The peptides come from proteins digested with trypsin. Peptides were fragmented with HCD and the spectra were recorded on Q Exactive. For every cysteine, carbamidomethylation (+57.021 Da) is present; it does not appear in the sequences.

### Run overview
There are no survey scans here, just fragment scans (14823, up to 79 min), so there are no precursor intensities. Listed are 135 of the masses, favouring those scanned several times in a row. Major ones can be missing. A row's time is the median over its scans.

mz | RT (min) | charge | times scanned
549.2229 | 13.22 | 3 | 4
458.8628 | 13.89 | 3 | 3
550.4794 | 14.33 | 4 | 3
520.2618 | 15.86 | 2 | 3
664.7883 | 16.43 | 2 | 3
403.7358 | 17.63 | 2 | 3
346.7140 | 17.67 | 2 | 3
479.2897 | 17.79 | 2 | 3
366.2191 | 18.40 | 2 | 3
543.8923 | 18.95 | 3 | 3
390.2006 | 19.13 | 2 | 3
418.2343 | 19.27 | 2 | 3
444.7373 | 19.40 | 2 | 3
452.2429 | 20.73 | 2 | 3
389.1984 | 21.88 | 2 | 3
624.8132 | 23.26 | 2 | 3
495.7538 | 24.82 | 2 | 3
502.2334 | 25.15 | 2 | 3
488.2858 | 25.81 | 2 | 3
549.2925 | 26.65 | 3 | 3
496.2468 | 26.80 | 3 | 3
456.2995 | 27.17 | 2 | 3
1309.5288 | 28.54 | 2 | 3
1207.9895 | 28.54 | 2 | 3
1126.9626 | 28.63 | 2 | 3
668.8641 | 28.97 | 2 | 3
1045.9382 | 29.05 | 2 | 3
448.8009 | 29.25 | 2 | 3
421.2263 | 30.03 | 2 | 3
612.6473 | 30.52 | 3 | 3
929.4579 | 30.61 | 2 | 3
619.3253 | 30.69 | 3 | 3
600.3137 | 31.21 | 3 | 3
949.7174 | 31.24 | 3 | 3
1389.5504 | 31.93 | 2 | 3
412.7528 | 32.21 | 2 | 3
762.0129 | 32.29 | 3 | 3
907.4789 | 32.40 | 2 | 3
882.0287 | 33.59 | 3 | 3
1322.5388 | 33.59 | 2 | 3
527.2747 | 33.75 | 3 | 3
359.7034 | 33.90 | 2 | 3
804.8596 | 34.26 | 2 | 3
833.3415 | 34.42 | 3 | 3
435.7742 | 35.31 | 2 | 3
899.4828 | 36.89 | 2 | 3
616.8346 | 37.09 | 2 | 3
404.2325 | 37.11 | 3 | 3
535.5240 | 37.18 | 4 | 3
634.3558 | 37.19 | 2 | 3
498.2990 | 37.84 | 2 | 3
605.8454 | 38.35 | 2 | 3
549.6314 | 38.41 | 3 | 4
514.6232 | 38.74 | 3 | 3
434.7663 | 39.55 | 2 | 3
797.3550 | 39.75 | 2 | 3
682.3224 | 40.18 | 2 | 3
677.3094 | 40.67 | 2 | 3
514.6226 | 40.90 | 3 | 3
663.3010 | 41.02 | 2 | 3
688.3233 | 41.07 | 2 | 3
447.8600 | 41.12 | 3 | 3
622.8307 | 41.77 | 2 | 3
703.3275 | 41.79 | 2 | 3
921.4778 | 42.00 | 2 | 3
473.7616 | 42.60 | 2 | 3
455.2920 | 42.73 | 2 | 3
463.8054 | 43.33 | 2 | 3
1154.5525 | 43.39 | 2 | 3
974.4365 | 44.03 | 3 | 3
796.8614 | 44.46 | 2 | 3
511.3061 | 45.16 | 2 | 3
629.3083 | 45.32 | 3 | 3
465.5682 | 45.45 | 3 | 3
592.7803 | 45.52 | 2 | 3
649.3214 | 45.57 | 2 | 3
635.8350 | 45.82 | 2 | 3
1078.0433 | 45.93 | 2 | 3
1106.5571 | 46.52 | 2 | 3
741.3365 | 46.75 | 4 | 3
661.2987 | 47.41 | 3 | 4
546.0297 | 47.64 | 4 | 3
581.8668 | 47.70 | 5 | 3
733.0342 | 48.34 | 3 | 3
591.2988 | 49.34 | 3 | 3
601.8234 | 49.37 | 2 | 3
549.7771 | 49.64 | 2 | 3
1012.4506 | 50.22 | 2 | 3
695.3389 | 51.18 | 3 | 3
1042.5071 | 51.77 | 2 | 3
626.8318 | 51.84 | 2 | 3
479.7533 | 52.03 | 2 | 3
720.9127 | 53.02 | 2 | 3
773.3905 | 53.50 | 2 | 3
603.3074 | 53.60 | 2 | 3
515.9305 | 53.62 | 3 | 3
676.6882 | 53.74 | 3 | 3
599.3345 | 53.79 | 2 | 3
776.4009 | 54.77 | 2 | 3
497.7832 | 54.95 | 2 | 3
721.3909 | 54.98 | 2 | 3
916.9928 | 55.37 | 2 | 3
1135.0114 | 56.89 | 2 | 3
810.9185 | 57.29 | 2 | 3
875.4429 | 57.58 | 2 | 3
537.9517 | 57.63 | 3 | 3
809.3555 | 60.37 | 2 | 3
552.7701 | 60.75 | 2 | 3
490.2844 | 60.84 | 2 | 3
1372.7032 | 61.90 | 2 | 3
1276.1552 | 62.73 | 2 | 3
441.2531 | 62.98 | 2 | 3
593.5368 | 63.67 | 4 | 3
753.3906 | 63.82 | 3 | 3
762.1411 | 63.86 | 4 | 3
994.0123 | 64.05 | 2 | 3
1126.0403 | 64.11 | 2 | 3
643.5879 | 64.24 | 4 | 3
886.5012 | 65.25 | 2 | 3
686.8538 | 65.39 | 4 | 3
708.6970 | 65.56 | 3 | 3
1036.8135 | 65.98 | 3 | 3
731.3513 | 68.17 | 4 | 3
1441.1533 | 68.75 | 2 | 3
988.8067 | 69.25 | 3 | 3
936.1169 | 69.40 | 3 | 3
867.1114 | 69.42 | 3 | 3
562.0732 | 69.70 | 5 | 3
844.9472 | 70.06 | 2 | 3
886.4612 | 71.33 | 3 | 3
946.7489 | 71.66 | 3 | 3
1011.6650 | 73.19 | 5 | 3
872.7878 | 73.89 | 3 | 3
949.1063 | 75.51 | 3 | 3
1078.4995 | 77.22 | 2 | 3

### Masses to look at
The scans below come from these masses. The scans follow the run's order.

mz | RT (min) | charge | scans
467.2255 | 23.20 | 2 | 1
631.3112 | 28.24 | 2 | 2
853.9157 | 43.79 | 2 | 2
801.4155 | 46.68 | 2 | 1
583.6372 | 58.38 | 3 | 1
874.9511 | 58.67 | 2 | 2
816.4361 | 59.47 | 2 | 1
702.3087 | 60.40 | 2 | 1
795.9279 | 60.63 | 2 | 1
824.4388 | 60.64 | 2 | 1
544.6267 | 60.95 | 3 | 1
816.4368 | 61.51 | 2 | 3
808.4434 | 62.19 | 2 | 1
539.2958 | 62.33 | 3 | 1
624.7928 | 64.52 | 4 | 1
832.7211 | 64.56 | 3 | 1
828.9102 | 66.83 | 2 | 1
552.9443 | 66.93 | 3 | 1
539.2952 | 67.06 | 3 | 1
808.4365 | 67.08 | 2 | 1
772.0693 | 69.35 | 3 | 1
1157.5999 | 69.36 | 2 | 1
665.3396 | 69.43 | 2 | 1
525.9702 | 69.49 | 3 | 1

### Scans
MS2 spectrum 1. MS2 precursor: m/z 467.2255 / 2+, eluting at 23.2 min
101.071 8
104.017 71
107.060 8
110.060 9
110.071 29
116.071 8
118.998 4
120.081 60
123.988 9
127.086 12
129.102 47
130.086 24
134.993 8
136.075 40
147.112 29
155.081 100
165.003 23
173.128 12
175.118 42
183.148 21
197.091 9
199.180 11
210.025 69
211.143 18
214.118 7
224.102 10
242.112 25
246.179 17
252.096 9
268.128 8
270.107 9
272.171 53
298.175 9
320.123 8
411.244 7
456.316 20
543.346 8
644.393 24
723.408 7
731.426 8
Call: no peptide assigned

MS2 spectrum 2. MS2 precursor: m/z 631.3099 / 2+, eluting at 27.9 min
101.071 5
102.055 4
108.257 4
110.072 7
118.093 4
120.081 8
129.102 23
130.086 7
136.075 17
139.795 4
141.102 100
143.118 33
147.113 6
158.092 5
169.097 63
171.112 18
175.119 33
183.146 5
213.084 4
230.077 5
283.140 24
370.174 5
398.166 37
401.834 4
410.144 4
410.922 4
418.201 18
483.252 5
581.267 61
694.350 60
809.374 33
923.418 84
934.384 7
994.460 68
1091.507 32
Call: VAPANDIYNER
Assignment confidence: very strong
Lower-ranked matches: -
Interpreted peaks:
175.119  y1
418.201  y3
581.267  y4
694.350  y5
809.374  y6
923.418  y7
994.460  y8
1091.507  y9
171.112  b2
158.092  y1-NH3
143.118  a2
141.102  internal AP-CO
169.097  internal AP
230.077  internal ND
283.140  internal PAN
398.166  internal PAND
102.055  E immonium
136.075  Y immonium

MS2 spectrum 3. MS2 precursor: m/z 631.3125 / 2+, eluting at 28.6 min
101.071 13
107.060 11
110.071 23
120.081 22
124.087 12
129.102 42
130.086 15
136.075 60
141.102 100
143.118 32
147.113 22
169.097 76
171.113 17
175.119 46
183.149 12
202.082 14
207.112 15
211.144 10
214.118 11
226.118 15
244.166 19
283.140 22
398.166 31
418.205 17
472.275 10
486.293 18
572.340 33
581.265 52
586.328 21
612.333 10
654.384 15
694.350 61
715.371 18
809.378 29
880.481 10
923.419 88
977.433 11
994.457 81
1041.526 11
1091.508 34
Same precursor as scan 2. The peaks in common include scan 2's y1, y3, y4, y5, y6, y7, y8 and y9.
Call: VAPANDIYNER
Assignment confidence: very strong
Lower-ranked matches: -
Interpreted peaks:
175.119  y1
418.205  y3
581.265  y4
694.350  y5
809.378  y6
923.419  y7
994.457  y8
1091.508  y9
171.113  b2
977.433  y8-NH3
143.118  a2
141.102  internal AP-CO
169.097  internal AP
283.140  internal PAN
398.166  internal PAND
136.075  Y immonium

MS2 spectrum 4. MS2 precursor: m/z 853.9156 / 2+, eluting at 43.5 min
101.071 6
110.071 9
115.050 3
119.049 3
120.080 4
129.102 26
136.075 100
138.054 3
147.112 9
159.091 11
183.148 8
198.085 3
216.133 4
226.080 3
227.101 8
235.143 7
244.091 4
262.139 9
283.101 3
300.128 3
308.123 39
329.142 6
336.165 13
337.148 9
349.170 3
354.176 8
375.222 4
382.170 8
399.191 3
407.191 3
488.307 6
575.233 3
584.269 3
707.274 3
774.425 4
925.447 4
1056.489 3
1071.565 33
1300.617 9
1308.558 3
Call: SGYVNDPEATNALIDK
Assignment confidence: very strong
Lower-ranked matches: -
Interpreted peaks:
147.112  y1
262.139  y2
375.222  y3
488.307  y4
774.425  y7
1071.565  y10
308.123  b3
407.191  b4
129.102  y1-H2O
227.101  internal PE
329.142  internal VND
584.269  internal PEATNA
136.075  Y immonium

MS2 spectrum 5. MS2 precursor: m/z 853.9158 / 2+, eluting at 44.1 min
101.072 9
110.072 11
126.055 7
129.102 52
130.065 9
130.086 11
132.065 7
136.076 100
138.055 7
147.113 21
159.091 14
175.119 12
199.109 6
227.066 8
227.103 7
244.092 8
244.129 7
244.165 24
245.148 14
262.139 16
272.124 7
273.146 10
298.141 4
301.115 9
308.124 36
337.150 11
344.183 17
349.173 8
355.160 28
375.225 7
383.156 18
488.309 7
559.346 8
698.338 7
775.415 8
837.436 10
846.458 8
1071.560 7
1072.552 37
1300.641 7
The same precursor as scan 4. Recurring here: scan 4's b3, y1, y2, y3, y4 and y10.
Call: SGYVNDPEATNALIDK
Assignment confidence: very strong
Lower-ranked matches: -
Interpreted peaks:
147.113  y1
262.139  y2
375.225  y3
488.309  y4
559.346  y5
1071.560  y10
1300.641  y12
308.124  b3
129.102  y1-H2O
130.086  y1-NH3
244.129  y2-H2O
298.141  internal PEA
136.076  Y immonium

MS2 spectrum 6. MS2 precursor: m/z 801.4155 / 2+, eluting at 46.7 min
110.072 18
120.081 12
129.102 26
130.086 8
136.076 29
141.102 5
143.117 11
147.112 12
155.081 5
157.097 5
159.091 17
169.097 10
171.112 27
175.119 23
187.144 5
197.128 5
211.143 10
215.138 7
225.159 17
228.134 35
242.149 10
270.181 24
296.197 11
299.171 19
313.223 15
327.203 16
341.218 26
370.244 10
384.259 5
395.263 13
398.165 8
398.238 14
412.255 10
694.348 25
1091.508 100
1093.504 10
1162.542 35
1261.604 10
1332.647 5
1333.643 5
Against scan 3, the neutral mass is about 340.21 Da heavier. Recurring here: scan 3's y1, y5 and y9.
Call: IGVAVAPANDIYNER
Assignment confidence: very strong
Lower-ranked matches: -
Interpreted peaks:
175.119  y1
694.348  y5
1091.508  y9
1162.542  y10
1261.604  y11
1332.647  y12
171.112  b2
270.181  b3
341.218  b4
143.117  a2
313.223  a4
129.102  internal GV-CO
141.102  internal AP-CO
157.097  internal GV
169.097  internal AP
228.134  internal GVA
242.149  internal AVA
327.203  internal GVAV
398.165  internal PAND
136.076  Y immonium
1333.643  y12 13C

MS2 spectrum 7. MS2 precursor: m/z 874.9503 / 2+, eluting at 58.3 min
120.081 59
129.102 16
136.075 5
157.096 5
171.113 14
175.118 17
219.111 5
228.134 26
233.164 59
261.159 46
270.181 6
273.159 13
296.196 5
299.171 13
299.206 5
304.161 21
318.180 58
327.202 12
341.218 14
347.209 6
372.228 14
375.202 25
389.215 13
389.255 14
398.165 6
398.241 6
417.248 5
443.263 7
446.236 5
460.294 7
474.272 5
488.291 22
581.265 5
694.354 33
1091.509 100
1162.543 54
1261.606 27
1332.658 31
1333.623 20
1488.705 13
Against scan 6, this peptide measures about 147.07 Da heavier. Recurring here: scan 6's y1, y5, y9, y10, y11 and y12. Moved by the same mass: that scan's b2 to 318.180 (b3 here), b3 to 417.248 (b4 here), b4 to 488.291 (b5 here).
Call: FIGVAVAPANDIYNER
Assignment confidence: very strong
Lower-ranked matches: -
Interpreted peaks:
175.118  y1
304.161  y2
581.265  y4
694.354  y5
1091.509  y9
1162.543  y10
1261.606  y11
1332.658  y12
261.159  b2
318.180  b3
417.248  b4
488.291  b5
233.164  a2
389.255  a4
129.102  internal GV-CO
157.096  internal GV
171.113  internal IG
228.134  internal GVA
270.181  internal IGV
327.202  internal GVAV
341.218  internal IGVA
398.165  internal PAND
120.081  F immonium
136.075  Y immonium

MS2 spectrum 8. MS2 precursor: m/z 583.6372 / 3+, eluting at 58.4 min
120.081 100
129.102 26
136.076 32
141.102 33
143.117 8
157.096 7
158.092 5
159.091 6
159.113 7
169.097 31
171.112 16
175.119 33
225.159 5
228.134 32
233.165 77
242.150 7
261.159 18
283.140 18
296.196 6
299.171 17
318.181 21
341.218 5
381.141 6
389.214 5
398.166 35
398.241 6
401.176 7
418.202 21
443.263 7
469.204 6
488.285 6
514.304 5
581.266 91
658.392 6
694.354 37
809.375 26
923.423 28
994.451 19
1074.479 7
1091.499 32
Same neutral mass as scan 7, at another charge and at about the same time. Shared peaks include scan 7's b2, b3, b5, y1, y4, y5 and y9.
Call: FIGVAVAPANDIYNER
Assignment confidence: very strong
Lower-ranked matches: -
Interpreted peaks:
175.119  y1
418.202  y3
581.266  y4
694.354  y5
809.375  y6
923.423  y7
994.451  y8
1091.499  y9
261.159  b2
318.181  b3
488.285  b5
658.392  b7
158.092  y1-NH3
401.176  y3-NH3
1074.479  y9-NH3
233.165  a2
129.102  internal GV-CO
141.102  internal AP-CO
143.117  internal IG-CO
157.096  internal GV
169.097  internal AP
171.112  internal IG
228.134  internal GVA
242.150  internal AVA
283.140  internal PAN
341.218  internal IGVA
398.166  internal PAND
120.081  F immonium
136.076  Y immonium

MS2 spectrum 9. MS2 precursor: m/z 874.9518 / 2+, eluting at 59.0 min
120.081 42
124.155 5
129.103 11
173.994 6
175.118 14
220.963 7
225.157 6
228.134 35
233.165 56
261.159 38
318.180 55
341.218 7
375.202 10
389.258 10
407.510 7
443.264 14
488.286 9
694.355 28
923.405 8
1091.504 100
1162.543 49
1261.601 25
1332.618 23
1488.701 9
The same neutral mass as scan 8, at another charge. Recurring here: that scan's b2, b3, b5, y1, y5, y7 and y9.
Call: FIGVAVAPANDIYNER
Assignment confidence: very strong
Lower-ranked matches: -
Interpreted peaks:
175.118  y1
694.355  y5
923.405  y7
1091.504  y9
1162.543  y10
1261.601  y11
261.159  b2
318.180  b3
488.286  b5
233.165  a2
228.134  internal GVA
341.218  internal IGVA
120.081  F immonium

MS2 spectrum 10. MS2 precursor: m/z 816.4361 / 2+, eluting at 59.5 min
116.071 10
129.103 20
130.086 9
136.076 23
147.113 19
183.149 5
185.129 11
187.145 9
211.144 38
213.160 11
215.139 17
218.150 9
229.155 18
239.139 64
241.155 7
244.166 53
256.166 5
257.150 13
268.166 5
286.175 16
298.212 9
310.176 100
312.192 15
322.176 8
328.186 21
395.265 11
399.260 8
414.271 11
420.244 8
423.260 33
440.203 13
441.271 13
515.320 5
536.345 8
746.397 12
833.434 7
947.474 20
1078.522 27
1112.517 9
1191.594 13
Call: (+42.01)-TIALIMNSSGSTGLPK
Assignment confidence: moderate
Lower-ranked matches: -
Interpreted peaks:
147.113  y1
244.166  y2
414.271  y4
515.320  y5
746.397  y8
833.434  y9
947.474  y10
1078.522  y11
1191.594  y12
257.150  b2
328.186  b3
441.271  b4
129.103  y1-H2O
130.086  y1-NH3
239.139  b2-H2O
310.176  b3-H2O
423.260  b4-H2O
536.345  b5-H2O
116.071  a1
229.155  a2
183.149  internal LP-CO
185.129  internal IA
211.144  internal LP
268.166  internal GLP
298.212  internal IAL

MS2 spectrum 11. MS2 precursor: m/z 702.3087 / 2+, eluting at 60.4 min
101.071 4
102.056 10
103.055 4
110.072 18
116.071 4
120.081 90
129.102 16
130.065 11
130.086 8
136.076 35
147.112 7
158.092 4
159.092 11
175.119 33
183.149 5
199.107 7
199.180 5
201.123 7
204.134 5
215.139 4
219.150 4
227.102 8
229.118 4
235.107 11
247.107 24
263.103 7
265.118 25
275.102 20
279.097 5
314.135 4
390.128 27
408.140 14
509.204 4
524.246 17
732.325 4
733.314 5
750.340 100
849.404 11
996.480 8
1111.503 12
Call: EYDFVPESFDR
Assignment confidence: very strong
Lower-ranked matches: -
Interpreted peaks:
175.119  y1
524.246  y4
750.340  y6
849.404  y7
996.480  y8
1111.503  y9
408.140  b3
158.092  y1-NH3
732.325  y6-H2O
275.102  b2-H2O
390.128  b3-H2O
733.314  b6-H2O
102.056  a1
265.118  a2
199.107  internal PE-CO
227.102  internal PE
235.107  internal SF
263.103  internal DF
279.097  internal YD
314.135  internal PES
120.081  F immonium
136.076  Y immonium

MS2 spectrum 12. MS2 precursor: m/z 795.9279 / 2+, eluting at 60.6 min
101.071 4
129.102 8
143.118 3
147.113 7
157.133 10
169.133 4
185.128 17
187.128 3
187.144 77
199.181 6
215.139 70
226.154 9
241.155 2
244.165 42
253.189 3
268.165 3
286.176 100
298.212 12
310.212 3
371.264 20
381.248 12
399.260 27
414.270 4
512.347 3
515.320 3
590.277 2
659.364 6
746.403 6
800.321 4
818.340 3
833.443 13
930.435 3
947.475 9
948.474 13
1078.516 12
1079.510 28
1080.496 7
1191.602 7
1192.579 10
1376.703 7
Call: TIALIMN(+0.98)SSGSTGLPK
Assignment confidence: strong
Lower-ranked matches: TIALIMNSSGSTGLPK via the M+1 peak, very weak
The 1 Da shift has two readings: isotope or deamidation.
Interpreted peaks (best match):
147.113  y1
244.165  y2
414.270  y4
515.320  y5
659.364  y7
746.403  y8
833.443  y9
948.474  y10
1079.510  y11
1192.579  y12
1376.703  y14
215.139  b2
286.176  b3
399.260  b4
512.347  b5
129.102  y1-H2O
226.154  y2-H2O
268.165  b3-H2O
381.248  b4-H2O
187.144  a2
371.264  a4
157.133  internal IA-CO
185.128  internal IA
298.212  internal IAL

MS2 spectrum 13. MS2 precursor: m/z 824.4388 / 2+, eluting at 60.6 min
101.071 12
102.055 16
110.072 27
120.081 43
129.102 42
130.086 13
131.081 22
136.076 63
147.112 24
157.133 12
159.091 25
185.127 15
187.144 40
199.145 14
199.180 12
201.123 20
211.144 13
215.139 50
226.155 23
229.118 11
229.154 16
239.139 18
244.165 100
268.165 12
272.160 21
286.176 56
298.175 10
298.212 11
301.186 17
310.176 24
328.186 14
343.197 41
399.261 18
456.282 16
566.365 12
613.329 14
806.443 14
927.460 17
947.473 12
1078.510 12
Call: no reliable match

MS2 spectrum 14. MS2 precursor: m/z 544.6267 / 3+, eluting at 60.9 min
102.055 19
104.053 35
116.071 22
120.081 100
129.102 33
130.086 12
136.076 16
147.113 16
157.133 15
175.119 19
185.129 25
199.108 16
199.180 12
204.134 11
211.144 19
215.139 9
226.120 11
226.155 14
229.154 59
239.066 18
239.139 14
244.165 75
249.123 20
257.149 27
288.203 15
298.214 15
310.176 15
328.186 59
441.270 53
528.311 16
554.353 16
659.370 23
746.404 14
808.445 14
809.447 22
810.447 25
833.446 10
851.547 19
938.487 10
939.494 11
Against scan 12, this peptide measures about 41.02 Da heavier. Shared peaks include scan 12's y1, y2, y7 and y8.
Call: (+42.01)-TIALIMNSSGSTGLPK
Assignment confidence: strong
Lower-ranked matches: -
Interpreted peaks:
147.113  y1
244.165  y2
659.370  y7
746.404  y8
257.149  b2
328.186  b3
441.270  b4
554.353  b5
129.102  y1-H2O
130.086  y1-NH3
226.155  y2-H2O
239.139  b2-H2O
310.176  b3-H2O
116.071  a1
229.154  a2
157.133  internal IA-CO
185.129  internal IA
211.144  internal LP
298.214  internal IAL
104.053  M immonium

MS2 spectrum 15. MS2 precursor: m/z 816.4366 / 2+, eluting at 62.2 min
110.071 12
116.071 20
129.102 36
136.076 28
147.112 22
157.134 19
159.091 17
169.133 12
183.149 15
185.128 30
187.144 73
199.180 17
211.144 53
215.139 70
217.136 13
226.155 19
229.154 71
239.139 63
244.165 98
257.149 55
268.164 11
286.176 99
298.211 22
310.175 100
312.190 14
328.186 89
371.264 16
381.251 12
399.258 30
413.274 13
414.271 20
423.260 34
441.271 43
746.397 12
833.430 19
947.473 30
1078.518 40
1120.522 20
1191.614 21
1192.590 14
Same neutral mass as scan 14, at another charge. Shared peaks include scan 14's b2, b3, b4, y1, y2 and y8.
Call: (+42.01)-TIALIMNSSGSTGLPK
Assignment confidence: strong
Lower-ranked matches: -
Interpreted peaks:
147.112  y1
244.165  y2
414.271  y4
746.397  y8
833.430  y9
947.473  y10
1078.518  y11
257.149  b2
328.186  b3
441.271  b4
129.102  y1-H2O
226.155  y2-H2O
239.139  b2-H2O
310.175  b3-H2O
423.260  b4-H2O
116.071  a1
229.154  a2
413.274  a4
157.134  internal IA-CO
183.149  internal LP-CO
185.128  internal IA
211.144  internal LP
268.164  internal GLP
298.211  internal IAL

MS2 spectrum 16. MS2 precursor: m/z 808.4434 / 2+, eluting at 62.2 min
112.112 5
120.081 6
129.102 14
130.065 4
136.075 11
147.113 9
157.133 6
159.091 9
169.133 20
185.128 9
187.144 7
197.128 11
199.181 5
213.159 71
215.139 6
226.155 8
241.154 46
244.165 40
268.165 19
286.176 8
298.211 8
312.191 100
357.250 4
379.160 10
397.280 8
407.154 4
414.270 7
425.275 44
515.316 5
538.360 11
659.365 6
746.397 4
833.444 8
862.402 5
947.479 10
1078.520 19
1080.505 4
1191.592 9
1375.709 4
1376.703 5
Against scan 14, the neutral mass is about 15.99 Da lighter. Shared peaks include that scan's y1, y2, y7 and y8. Moved by the same mass: that scan's b3 to 312.191, b4 to 425.275, b5 to 538.360.
Call: (+26.02)-TIALIMNSSGSTGLPK
Assignment confidence: strong
Lower-ranked matches: -
Interpreted peaks:
147.113  y1
244.165  y2
357.250  y3
414.270  y4
515.316  y5
659.365  y7
746.397  y8
833.444  y9
947.479  y10
1078.520  y11
1191.592  y12
1375.709  y14
241.154  b2
312.191  b3
425.275  b4
538.360  b5
129.102  y1-H2O
226.155  y2-H2O
213.159  a2
397.280  a4
157.133  internal IA-CO
185.128  internal IA
268.165  internal GLP
298.211  internal IAL
1376.703  y14 13C

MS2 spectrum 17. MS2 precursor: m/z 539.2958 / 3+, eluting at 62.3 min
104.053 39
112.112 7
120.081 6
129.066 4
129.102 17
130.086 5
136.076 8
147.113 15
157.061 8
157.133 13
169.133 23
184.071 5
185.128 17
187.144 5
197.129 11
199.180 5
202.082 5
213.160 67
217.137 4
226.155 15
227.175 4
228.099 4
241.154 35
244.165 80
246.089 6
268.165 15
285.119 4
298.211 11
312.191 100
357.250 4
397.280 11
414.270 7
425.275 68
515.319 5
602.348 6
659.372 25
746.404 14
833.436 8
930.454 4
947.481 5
The same neutral mass as scan 16, in a different charge state and at about the same time. Recurring here: that scan's y2, y3, y4, y5, y7, y8, y9 and y10.
Call: (+26.02)-TIALIMNSSGSTGLPK
Assignment confidence: strong
Lower-ranked matches: -
Interpreted peaks:
147.113  y1
244.165  y2
357.250  y3
414.270  y4
515.319  y5
602.348  y6
659.372  y7
746.404  y8
833.436  y9
947.481  y10
241.154  b2
312.191  b3
425.275  b4
129.102  y1-H2O
130.086  y1-NH3
226.155  y2-H2O
930.454  y10-NH3
213.160  a2
397.280  a4
157.133  internal IA-CO
184.071  internal NS-H2O
185.128  internal IA
199.180  internal LI-CO
202.082  internal NS
227.175  internal LI
246.089  internal MN
268.165  internal GLP
298.211  internal IAL
104.053  M immonium

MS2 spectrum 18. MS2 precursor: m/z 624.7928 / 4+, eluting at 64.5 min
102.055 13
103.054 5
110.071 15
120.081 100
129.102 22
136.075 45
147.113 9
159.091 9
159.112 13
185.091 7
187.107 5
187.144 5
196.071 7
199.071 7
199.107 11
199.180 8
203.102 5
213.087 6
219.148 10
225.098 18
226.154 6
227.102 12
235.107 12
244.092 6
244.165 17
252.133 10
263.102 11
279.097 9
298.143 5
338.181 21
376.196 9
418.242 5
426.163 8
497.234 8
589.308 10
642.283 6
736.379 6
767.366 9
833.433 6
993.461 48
Call: SHLPPGFNEYDFVPESFDRDK
Assignment confidence: strong
Lower-ranked matches: -
Interpreted peaks:
147.113  y1
418.242  y3
767.366  y6
993.461  y8
497.234  y8^2
225.098  b2
338.181  b3
589.308  b6
736.379  b7
129.102  y1-H2O
199.107  internal PE-CO
227.102  internal PE
235.107  internal SF
244.092  internal NE
252.133  internal PPG
263.102  internal DF
279.097  internal YD
426.163  internal YDF
642.283  internal PPGFNE
102.055  E immonium
110.071  H immonium
120.081  F immonium
136.075  Y immonium

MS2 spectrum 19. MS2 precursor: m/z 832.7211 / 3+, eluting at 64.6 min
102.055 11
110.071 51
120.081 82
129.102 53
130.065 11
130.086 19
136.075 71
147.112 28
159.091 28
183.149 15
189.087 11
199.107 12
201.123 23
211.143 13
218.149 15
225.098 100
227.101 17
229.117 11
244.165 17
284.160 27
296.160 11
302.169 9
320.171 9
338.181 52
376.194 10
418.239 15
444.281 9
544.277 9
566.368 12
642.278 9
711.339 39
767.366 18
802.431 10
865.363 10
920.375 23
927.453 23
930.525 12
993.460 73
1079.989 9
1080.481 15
The same neutral mass as scan 18, at another charge and at about the same time. Recurring here: that scan's b2, b3, y1, y3, y6 and y8.
Call: SHLPPGFNEYDFVPESFDRDK
Assignment confidence: strong
Lower-ranked matches: -
Interpreted peaks:
147.112  y1
418.239  y3
767.366  y6
993.460  y8
1079.989  y18^2
225.098  b2
338.181  b3
129.102  y1-H2O
130.086  y1-NH3
320.171  b3-H2O
183.149  internal LP-CO
199.107  internal PE-CO
211.143  internal LP
227.101  internal PE
102.055  E immonium
110.071  H immonium
120.081  F immonium
136.075  Y immonium

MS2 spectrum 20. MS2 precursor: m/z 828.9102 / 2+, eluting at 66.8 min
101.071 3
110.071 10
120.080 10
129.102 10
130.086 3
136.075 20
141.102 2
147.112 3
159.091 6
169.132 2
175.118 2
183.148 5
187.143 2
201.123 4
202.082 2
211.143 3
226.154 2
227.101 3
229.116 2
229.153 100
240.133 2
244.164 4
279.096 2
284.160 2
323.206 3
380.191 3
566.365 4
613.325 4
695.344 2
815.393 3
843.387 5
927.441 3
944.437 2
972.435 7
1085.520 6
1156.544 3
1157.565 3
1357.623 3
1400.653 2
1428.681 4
Call: YDLSNLHEIASGGAPL
Assignment confidence: moderate
Lower-ranked matches: -
Interpreted peaks:
229.153  y2
279.096  b2
843.387  b7
972.435  b8
1085.520  b9
1156.544  b10
1357.623  b13
1428.681  b14
211.143  y2-H2O
815.393  a7
944.437  a8
201.123  internal LS
202.082  internal SN
229.116  internal DL
380.191  internal LHE
110.071  H immonium
136.075  Y immonium

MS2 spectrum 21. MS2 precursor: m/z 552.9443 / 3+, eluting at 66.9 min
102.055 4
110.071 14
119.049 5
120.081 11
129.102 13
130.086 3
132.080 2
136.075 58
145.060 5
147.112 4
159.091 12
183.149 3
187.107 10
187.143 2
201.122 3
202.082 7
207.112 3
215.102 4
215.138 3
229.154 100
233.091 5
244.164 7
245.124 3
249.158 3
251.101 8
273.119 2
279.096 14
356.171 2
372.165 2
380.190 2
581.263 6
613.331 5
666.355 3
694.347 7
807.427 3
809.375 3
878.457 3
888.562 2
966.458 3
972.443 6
Call: YDLSNLHEIASGGAPL
Assignment confidence: weak
Lower-ranked matches: -
Interpreted peaks:
229.154  y2
279.096  b2
972.443  b8
251.101  a2
145.060  internal SG
201.122  internal LS
202.082  internal SN
273.119  internal ASGG
380.190  internal LHE
102.055  E immonium
110.071  H immonium
136.075  Y immonium

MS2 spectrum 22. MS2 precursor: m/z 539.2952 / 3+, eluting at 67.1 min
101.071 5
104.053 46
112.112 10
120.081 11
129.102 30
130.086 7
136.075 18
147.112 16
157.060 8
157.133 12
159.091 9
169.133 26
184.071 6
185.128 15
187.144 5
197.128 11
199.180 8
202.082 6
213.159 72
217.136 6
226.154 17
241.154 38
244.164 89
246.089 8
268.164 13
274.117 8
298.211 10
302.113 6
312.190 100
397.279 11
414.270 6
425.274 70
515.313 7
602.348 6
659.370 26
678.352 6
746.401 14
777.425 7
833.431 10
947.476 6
The same precursor as scan 17, but 5 min later. The peaks in common include scan 17's y2, y4, y5, y6, y7, y8, y9 and y10.
Call: (+26.02)-TIALIMNSSGSTGLPK
Assignment confidence: strong
Lower-ranked matches: -
Interpreted peaks:
147.112  y1
244.164  y2
414.270  y4
515.313  y5
602.348  y6
659.370  y7
746.401  y8
833.431  y9
947.476  y10
241.154  b2
312.190  b3
425.274  b4
129.102  y1-H2O
130.086  y1-NH3
226.154  y2-H2O
213.159  a2
397.279  a4
157.133  internal IA-CO
184.071  internal NS-H2O
185.128  internal IA
202.082  internal NS
246.089  internal MN
268.164  internal GLP
298.211  internal IAL
104.053  M immonium

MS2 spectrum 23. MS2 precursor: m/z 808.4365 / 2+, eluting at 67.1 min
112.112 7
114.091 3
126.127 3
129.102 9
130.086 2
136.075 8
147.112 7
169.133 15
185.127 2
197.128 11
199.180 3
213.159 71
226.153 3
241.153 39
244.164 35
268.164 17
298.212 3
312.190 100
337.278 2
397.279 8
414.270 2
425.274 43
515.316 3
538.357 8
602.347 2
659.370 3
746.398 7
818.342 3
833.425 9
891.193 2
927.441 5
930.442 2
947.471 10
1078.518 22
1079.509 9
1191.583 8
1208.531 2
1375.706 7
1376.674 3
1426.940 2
The same neutral mass as scan 22, in a different charge state and at about the same time. The peaks in common include that scan's y2, y4, y5, y6, y7, y8, y9 and y10.
Call: (+26.02)-TIALIMNSSGSTGLPK
Assignment confidence: strong
Lower-ranked matches: -
Interpreted peaks:
147.112  y1
244.164  y2
414.270  y4
515.316  y5
602.347  y6
659.370  y7
746.398  y8
833.425  y9
947.471  y10
1078.518  y11
1191.583  y12
1375.706  y14
241.153  b2
312.190  b3
425.274  b4
538.357  b5
129.102  y1-H2O
130.086  y1-NH3
226.153  y2-H2O
930.442  y10-NH3
213.159  a2
397.279  a4
185.127  internal IA
268.164  internal GLP
298.212  internal IAL

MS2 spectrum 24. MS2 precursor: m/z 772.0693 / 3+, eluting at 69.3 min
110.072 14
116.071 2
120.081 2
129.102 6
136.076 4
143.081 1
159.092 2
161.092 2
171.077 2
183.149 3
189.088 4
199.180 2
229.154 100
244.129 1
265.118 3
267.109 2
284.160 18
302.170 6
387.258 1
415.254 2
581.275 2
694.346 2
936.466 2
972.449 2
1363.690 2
Call: STLIDKYDLSNLHEIASGGAPL
Assignment confidence: strong
Lower-ranked matches: -
Interpreted peaks:
229.154  y2
189.088  b2
302.170  b3
415.254  b4
936.466  b8
171.077  b2-H2O
284.160  b3-H2O
161.092  a2
387.258  a4
244.129  internal DK
267.109  internal HE
110.072  H immonium
136.076  Y immonium

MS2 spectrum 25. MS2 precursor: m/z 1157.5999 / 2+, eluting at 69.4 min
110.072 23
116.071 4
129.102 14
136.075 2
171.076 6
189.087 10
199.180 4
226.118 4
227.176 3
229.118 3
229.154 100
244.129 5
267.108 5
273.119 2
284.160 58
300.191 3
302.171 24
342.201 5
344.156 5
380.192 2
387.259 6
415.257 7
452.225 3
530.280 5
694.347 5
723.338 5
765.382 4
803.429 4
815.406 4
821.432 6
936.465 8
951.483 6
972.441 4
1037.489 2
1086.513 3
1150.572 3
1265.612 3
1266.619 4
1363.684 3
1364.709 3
The same neutral mass as scan 24, in a different charge state and at about the same time. The peaks in common include that scan's b2, b3, b4, b8 and y2.
Call: STLIDKYDLSNLHEIASGGAPL
Assignment confidence: strong
Lower-ranked matches: -
Interpreted peaks:
229.154  y2
300.191  y3
951.483  y10
189.087  b2
302.171  b3
415.257  b4
530.280  b5
821.432  b7
936.465  b8
815.406  b14^2
171.076  b2-H2O
284.160  b3-H2O
803.429  b7-H2O
387.259  a4
199.180  internal LI-CO
226.118  internal GAP
227.176  internal LI
229.118  internal ID
244.129  internal DK
267.108  internal HE
273.119  internal ASGG
342.201  internal LID
380.192  internal LHE
452.225  internal SNLH
110.072  H immonium
136.075  Y immonium

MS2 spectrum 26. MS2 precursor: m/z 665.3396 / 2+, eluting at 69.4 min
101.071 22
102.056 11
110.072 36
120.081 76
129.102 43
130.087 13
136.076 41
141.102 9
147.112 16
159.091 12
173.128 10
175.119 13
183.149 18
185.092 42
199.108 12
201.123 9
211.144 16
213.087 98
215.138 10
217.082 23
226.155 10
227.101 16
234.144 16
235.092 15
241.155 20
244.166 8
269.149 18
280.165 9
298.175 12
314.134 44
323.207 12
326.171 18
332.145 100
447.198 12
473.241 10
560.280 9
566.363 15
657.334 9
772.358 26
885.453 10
Call: DPIFGNQIIPDT
Assignment confidence: very strong
Lower-ranked matches: -
Interpreted peaks:
235.092  y2
332.145  y3
213.087  b2
326.171  b3
473.241  b4
772.358  b7
885.453  b8
102.056  y1-H2O
217.082  y2-H2O
314.134  y3-H2O
185.092  a2
298.175  a3
183.149  internal PI-CO
211.144  internal PI
447.198  internal FGNQ
657.334  internal PIFGNQ
101.071  Q immonium
120.081  F immonium

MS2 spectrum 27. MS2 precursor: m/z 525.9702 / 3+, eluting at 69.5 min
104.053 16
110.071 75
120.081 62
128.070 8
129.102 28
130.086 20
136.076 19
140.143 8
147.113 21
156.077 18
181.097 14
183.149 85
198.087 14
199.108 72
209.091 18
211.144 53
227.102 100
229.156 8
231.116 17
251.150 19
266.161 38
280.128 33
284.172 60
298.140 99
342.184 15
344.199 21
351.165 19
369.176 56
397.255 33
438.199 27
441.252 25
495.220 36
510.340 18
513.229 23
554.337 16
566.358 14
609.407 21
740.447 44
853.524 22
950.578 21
Call: (+26.02)-EAAASGLPLMVIIHK
Assignment confidence: strong
Lower-ranked matches: -
Interpreted peaks:
147.113  y1
284.172  y2
397.255  y3
510.340  y4
609.407  y5
740.447  y6
853.524  y7
950.578  y8
227.102  b2
298.140  b3
369.176  b4
513.229  b6
129.102  y1-H2O
130.086  y1-NH3
266.161  y2-H2O
209.091  b2-H2O
280.128  b3-H2O
351.165  b4-H2O
438.199  b5-H2O
495.220  b6-H2O
128.070  a1
199.108  a2
183.149  internal LP-CO
211.144  internal LP
231.116  internal MV
251.150  internal IH
342.184  internal PLM
344.199  internal LMV
441.252  internal PLMV
554.337  internal PLMVI
104.053  M immonium
110.071  H immonium

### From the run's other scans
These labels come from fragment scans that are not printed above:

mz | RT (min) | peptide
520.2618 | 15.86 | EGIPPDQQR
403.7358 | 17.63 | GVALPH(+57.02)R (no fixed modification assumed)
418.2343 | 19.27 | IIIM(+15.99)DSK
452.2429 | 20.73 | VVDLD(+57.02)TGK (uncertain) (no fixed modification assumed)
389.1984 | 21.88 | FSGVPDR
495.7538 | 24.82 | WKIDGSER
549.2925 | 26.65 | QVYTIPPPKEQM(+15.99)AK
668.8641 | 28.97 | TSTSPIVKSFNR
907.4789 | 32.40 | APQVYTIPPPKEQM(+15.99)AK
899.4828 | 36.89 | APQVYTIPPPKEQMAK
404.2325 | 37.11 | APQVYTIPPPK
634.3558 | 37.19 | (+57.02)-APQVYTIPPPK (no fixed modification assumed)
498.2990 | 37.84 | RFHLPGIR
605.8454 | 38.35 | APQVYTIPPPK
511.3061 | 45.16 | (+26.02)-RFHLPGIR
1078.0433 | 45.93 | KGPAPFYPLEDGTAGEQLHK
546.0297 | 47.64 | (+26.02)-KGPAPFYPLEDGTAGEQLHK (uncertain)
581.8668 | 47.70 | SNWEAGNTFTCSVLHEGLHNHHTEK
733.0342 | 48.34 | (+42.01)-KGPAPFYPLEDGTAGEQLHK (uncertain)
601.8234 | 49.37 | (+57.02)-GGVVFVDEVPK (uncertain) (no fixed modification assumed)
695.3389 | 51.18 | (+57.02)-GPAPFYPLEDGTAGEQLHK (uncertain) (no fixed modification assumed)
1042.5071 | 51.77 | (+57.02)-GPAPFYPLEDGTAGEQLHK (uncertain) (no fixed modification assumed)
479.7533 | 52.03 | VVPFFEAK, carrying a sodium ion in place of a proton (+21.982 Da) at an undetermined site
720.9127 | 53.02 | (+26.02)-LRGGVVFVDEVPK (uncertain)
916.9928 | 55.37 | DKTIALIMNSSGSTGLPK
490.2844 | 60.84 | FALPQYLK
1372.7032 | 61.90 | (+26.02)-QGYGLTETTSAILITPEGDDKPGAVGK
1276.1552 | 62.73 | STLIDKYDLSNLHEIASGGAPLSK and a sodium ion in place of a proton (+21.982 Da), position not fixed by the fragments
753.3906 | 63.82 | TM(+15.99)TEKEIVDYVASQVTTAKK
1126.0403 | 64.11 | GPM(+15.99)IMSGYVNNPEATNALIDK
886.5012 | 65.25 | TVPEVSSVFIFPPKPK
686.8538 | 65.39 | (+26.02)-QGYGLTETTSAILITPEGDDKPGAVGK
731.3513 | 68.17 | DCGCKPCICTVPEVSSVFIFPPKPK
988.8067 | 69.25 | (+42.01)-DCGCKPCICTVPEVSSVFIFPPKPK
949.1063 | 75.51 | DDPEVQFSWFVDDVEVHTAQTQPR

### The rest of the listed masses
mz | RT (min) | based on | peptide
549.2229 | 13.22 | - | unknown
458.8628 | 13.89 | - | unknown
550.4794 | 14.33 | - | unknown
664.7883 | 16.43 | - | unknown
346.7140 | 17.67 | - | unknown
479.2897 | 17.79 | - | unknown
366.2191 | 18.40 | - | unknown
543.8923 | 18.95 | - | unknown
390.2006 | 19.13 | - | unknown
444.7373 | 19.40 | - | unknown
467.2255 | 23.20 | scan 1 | unknown
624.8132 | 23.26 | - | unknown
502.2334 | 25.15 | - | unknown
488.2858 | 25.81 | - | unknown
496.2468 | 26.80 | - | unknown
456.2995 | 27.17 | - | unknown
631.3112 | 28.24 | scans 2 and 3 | VAPANDIYNER
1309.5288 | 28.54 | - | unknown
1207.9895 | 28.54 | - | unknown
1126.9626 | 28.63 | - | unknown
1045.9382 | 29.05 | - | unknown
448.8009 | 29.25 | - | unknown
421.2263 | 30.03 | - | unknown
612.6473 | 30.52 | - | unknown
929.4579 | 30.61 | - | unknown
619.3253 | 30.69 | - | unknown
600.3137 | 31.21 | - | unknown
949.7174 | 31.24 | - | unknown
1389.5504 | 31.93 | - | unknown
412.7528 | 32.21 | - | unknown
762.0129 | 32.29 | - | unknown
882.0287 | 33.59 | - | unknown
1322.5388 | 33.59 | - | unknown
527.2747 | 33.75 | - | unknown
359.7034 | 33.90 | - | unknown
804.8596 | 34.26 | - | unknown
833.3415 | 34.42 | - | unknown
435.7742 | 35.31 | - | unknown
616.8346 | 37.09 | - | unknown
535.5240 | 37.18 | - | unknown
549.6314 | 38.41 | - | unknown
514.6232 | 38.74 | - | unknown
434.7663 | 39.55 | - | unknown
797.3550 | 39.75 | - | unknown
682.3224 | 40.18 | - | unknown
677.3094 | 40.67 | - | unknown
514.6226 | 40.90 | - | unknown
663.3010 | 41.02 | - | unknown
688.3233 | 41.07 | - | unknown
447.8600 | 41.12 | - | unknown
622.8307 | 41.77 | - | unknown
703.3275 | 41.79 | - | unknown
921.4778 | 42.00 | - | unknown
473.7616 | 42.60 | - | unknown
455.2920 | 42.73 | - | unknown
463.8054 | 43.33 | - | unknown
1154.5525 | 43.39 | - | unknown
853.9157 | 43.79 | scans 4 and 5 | SGYVNDPEATNALIDK
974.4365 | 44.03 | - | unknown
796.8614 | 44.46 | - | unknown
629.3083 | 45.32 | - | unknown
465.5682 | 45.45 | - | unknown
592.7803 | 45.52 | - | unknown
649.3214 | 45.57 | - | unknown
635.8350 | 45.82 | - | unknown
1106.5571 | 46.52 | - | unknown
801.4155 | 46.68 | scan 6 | IGVAVAPANDIYNER
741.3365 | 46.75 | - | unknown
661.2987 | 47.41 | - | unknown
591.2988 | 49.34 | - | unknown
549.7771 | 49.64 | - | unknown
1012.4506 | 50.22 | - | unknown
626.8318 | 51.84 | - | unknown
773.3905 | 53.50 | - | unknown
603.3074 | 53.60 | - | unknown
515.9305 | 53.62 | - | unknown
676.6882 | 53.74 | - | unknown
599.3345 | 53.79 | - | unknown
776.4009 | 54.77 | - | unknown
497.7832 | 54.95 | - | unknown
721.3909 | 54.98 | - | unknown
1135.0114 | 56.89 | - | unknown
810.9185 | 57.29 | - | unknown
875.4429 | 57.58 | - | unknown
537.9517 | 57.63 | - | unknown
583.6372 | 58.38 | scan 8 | FIGVAVAPANDIYNER
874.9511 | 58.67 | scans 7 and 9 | FIGVAVAPANDIYNER
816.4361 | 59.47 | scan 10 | (+42.01)-TIALIMNSSGSTGLPK (uncertain)
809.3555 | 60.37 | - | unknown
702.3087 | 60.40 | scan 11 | EYDFVPESFDR
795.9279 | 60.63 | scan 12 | TIALIMN(+0.98)SSGSTGLPK
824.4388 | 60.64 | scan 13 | unknown
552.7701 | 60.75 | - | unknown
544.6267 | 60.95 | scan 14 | (+42.01)-TIALIMNSSGSTGLPK
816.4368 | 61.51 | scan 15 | (+42.01)-TIALIMNSSGSTGLPK
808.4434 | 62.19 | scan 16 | (+26.02)-TIALIMNSSGSTGLPK
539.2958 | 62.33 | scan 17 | (+26.02)-TIALIMNSSGSTGLPK
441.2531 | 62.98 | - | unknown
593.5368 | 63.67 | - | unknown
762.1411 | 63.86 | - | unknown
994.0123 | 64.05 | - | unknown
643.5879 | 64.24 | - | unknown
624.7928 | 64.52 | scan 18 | SHLPPGFNEYDFVPESFDRDK
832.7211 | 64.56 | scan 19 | SHLPPGFNEYDFVPESFDRDK
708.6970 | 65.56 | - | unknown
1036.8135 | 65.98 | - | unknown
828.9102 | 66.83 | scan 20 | YDLSNLHEIASGGAPL (uncertain)
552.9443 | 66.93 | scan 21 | YDLSNLHEIASGGAPL (uncertain)
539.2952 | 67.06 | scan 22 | (+26.02)-TIALIMNSSGSTGLPK
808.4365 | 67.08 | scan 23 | (+26.02)-TIALIMNSSGSTGLPK
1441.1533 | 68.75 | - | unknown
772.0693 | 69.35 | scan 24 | STLIDKYDLSNLHEIASGGAPL
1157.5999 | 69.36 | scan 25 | STLIDKYDLSNLHEIASGGAPL
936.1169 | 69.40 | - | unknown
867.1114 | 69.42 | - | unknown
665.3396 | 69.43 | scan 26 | DPIFGNQIIPDT
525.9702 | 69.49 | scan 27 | (+26.02)-EAAASGLPLMVIIHK
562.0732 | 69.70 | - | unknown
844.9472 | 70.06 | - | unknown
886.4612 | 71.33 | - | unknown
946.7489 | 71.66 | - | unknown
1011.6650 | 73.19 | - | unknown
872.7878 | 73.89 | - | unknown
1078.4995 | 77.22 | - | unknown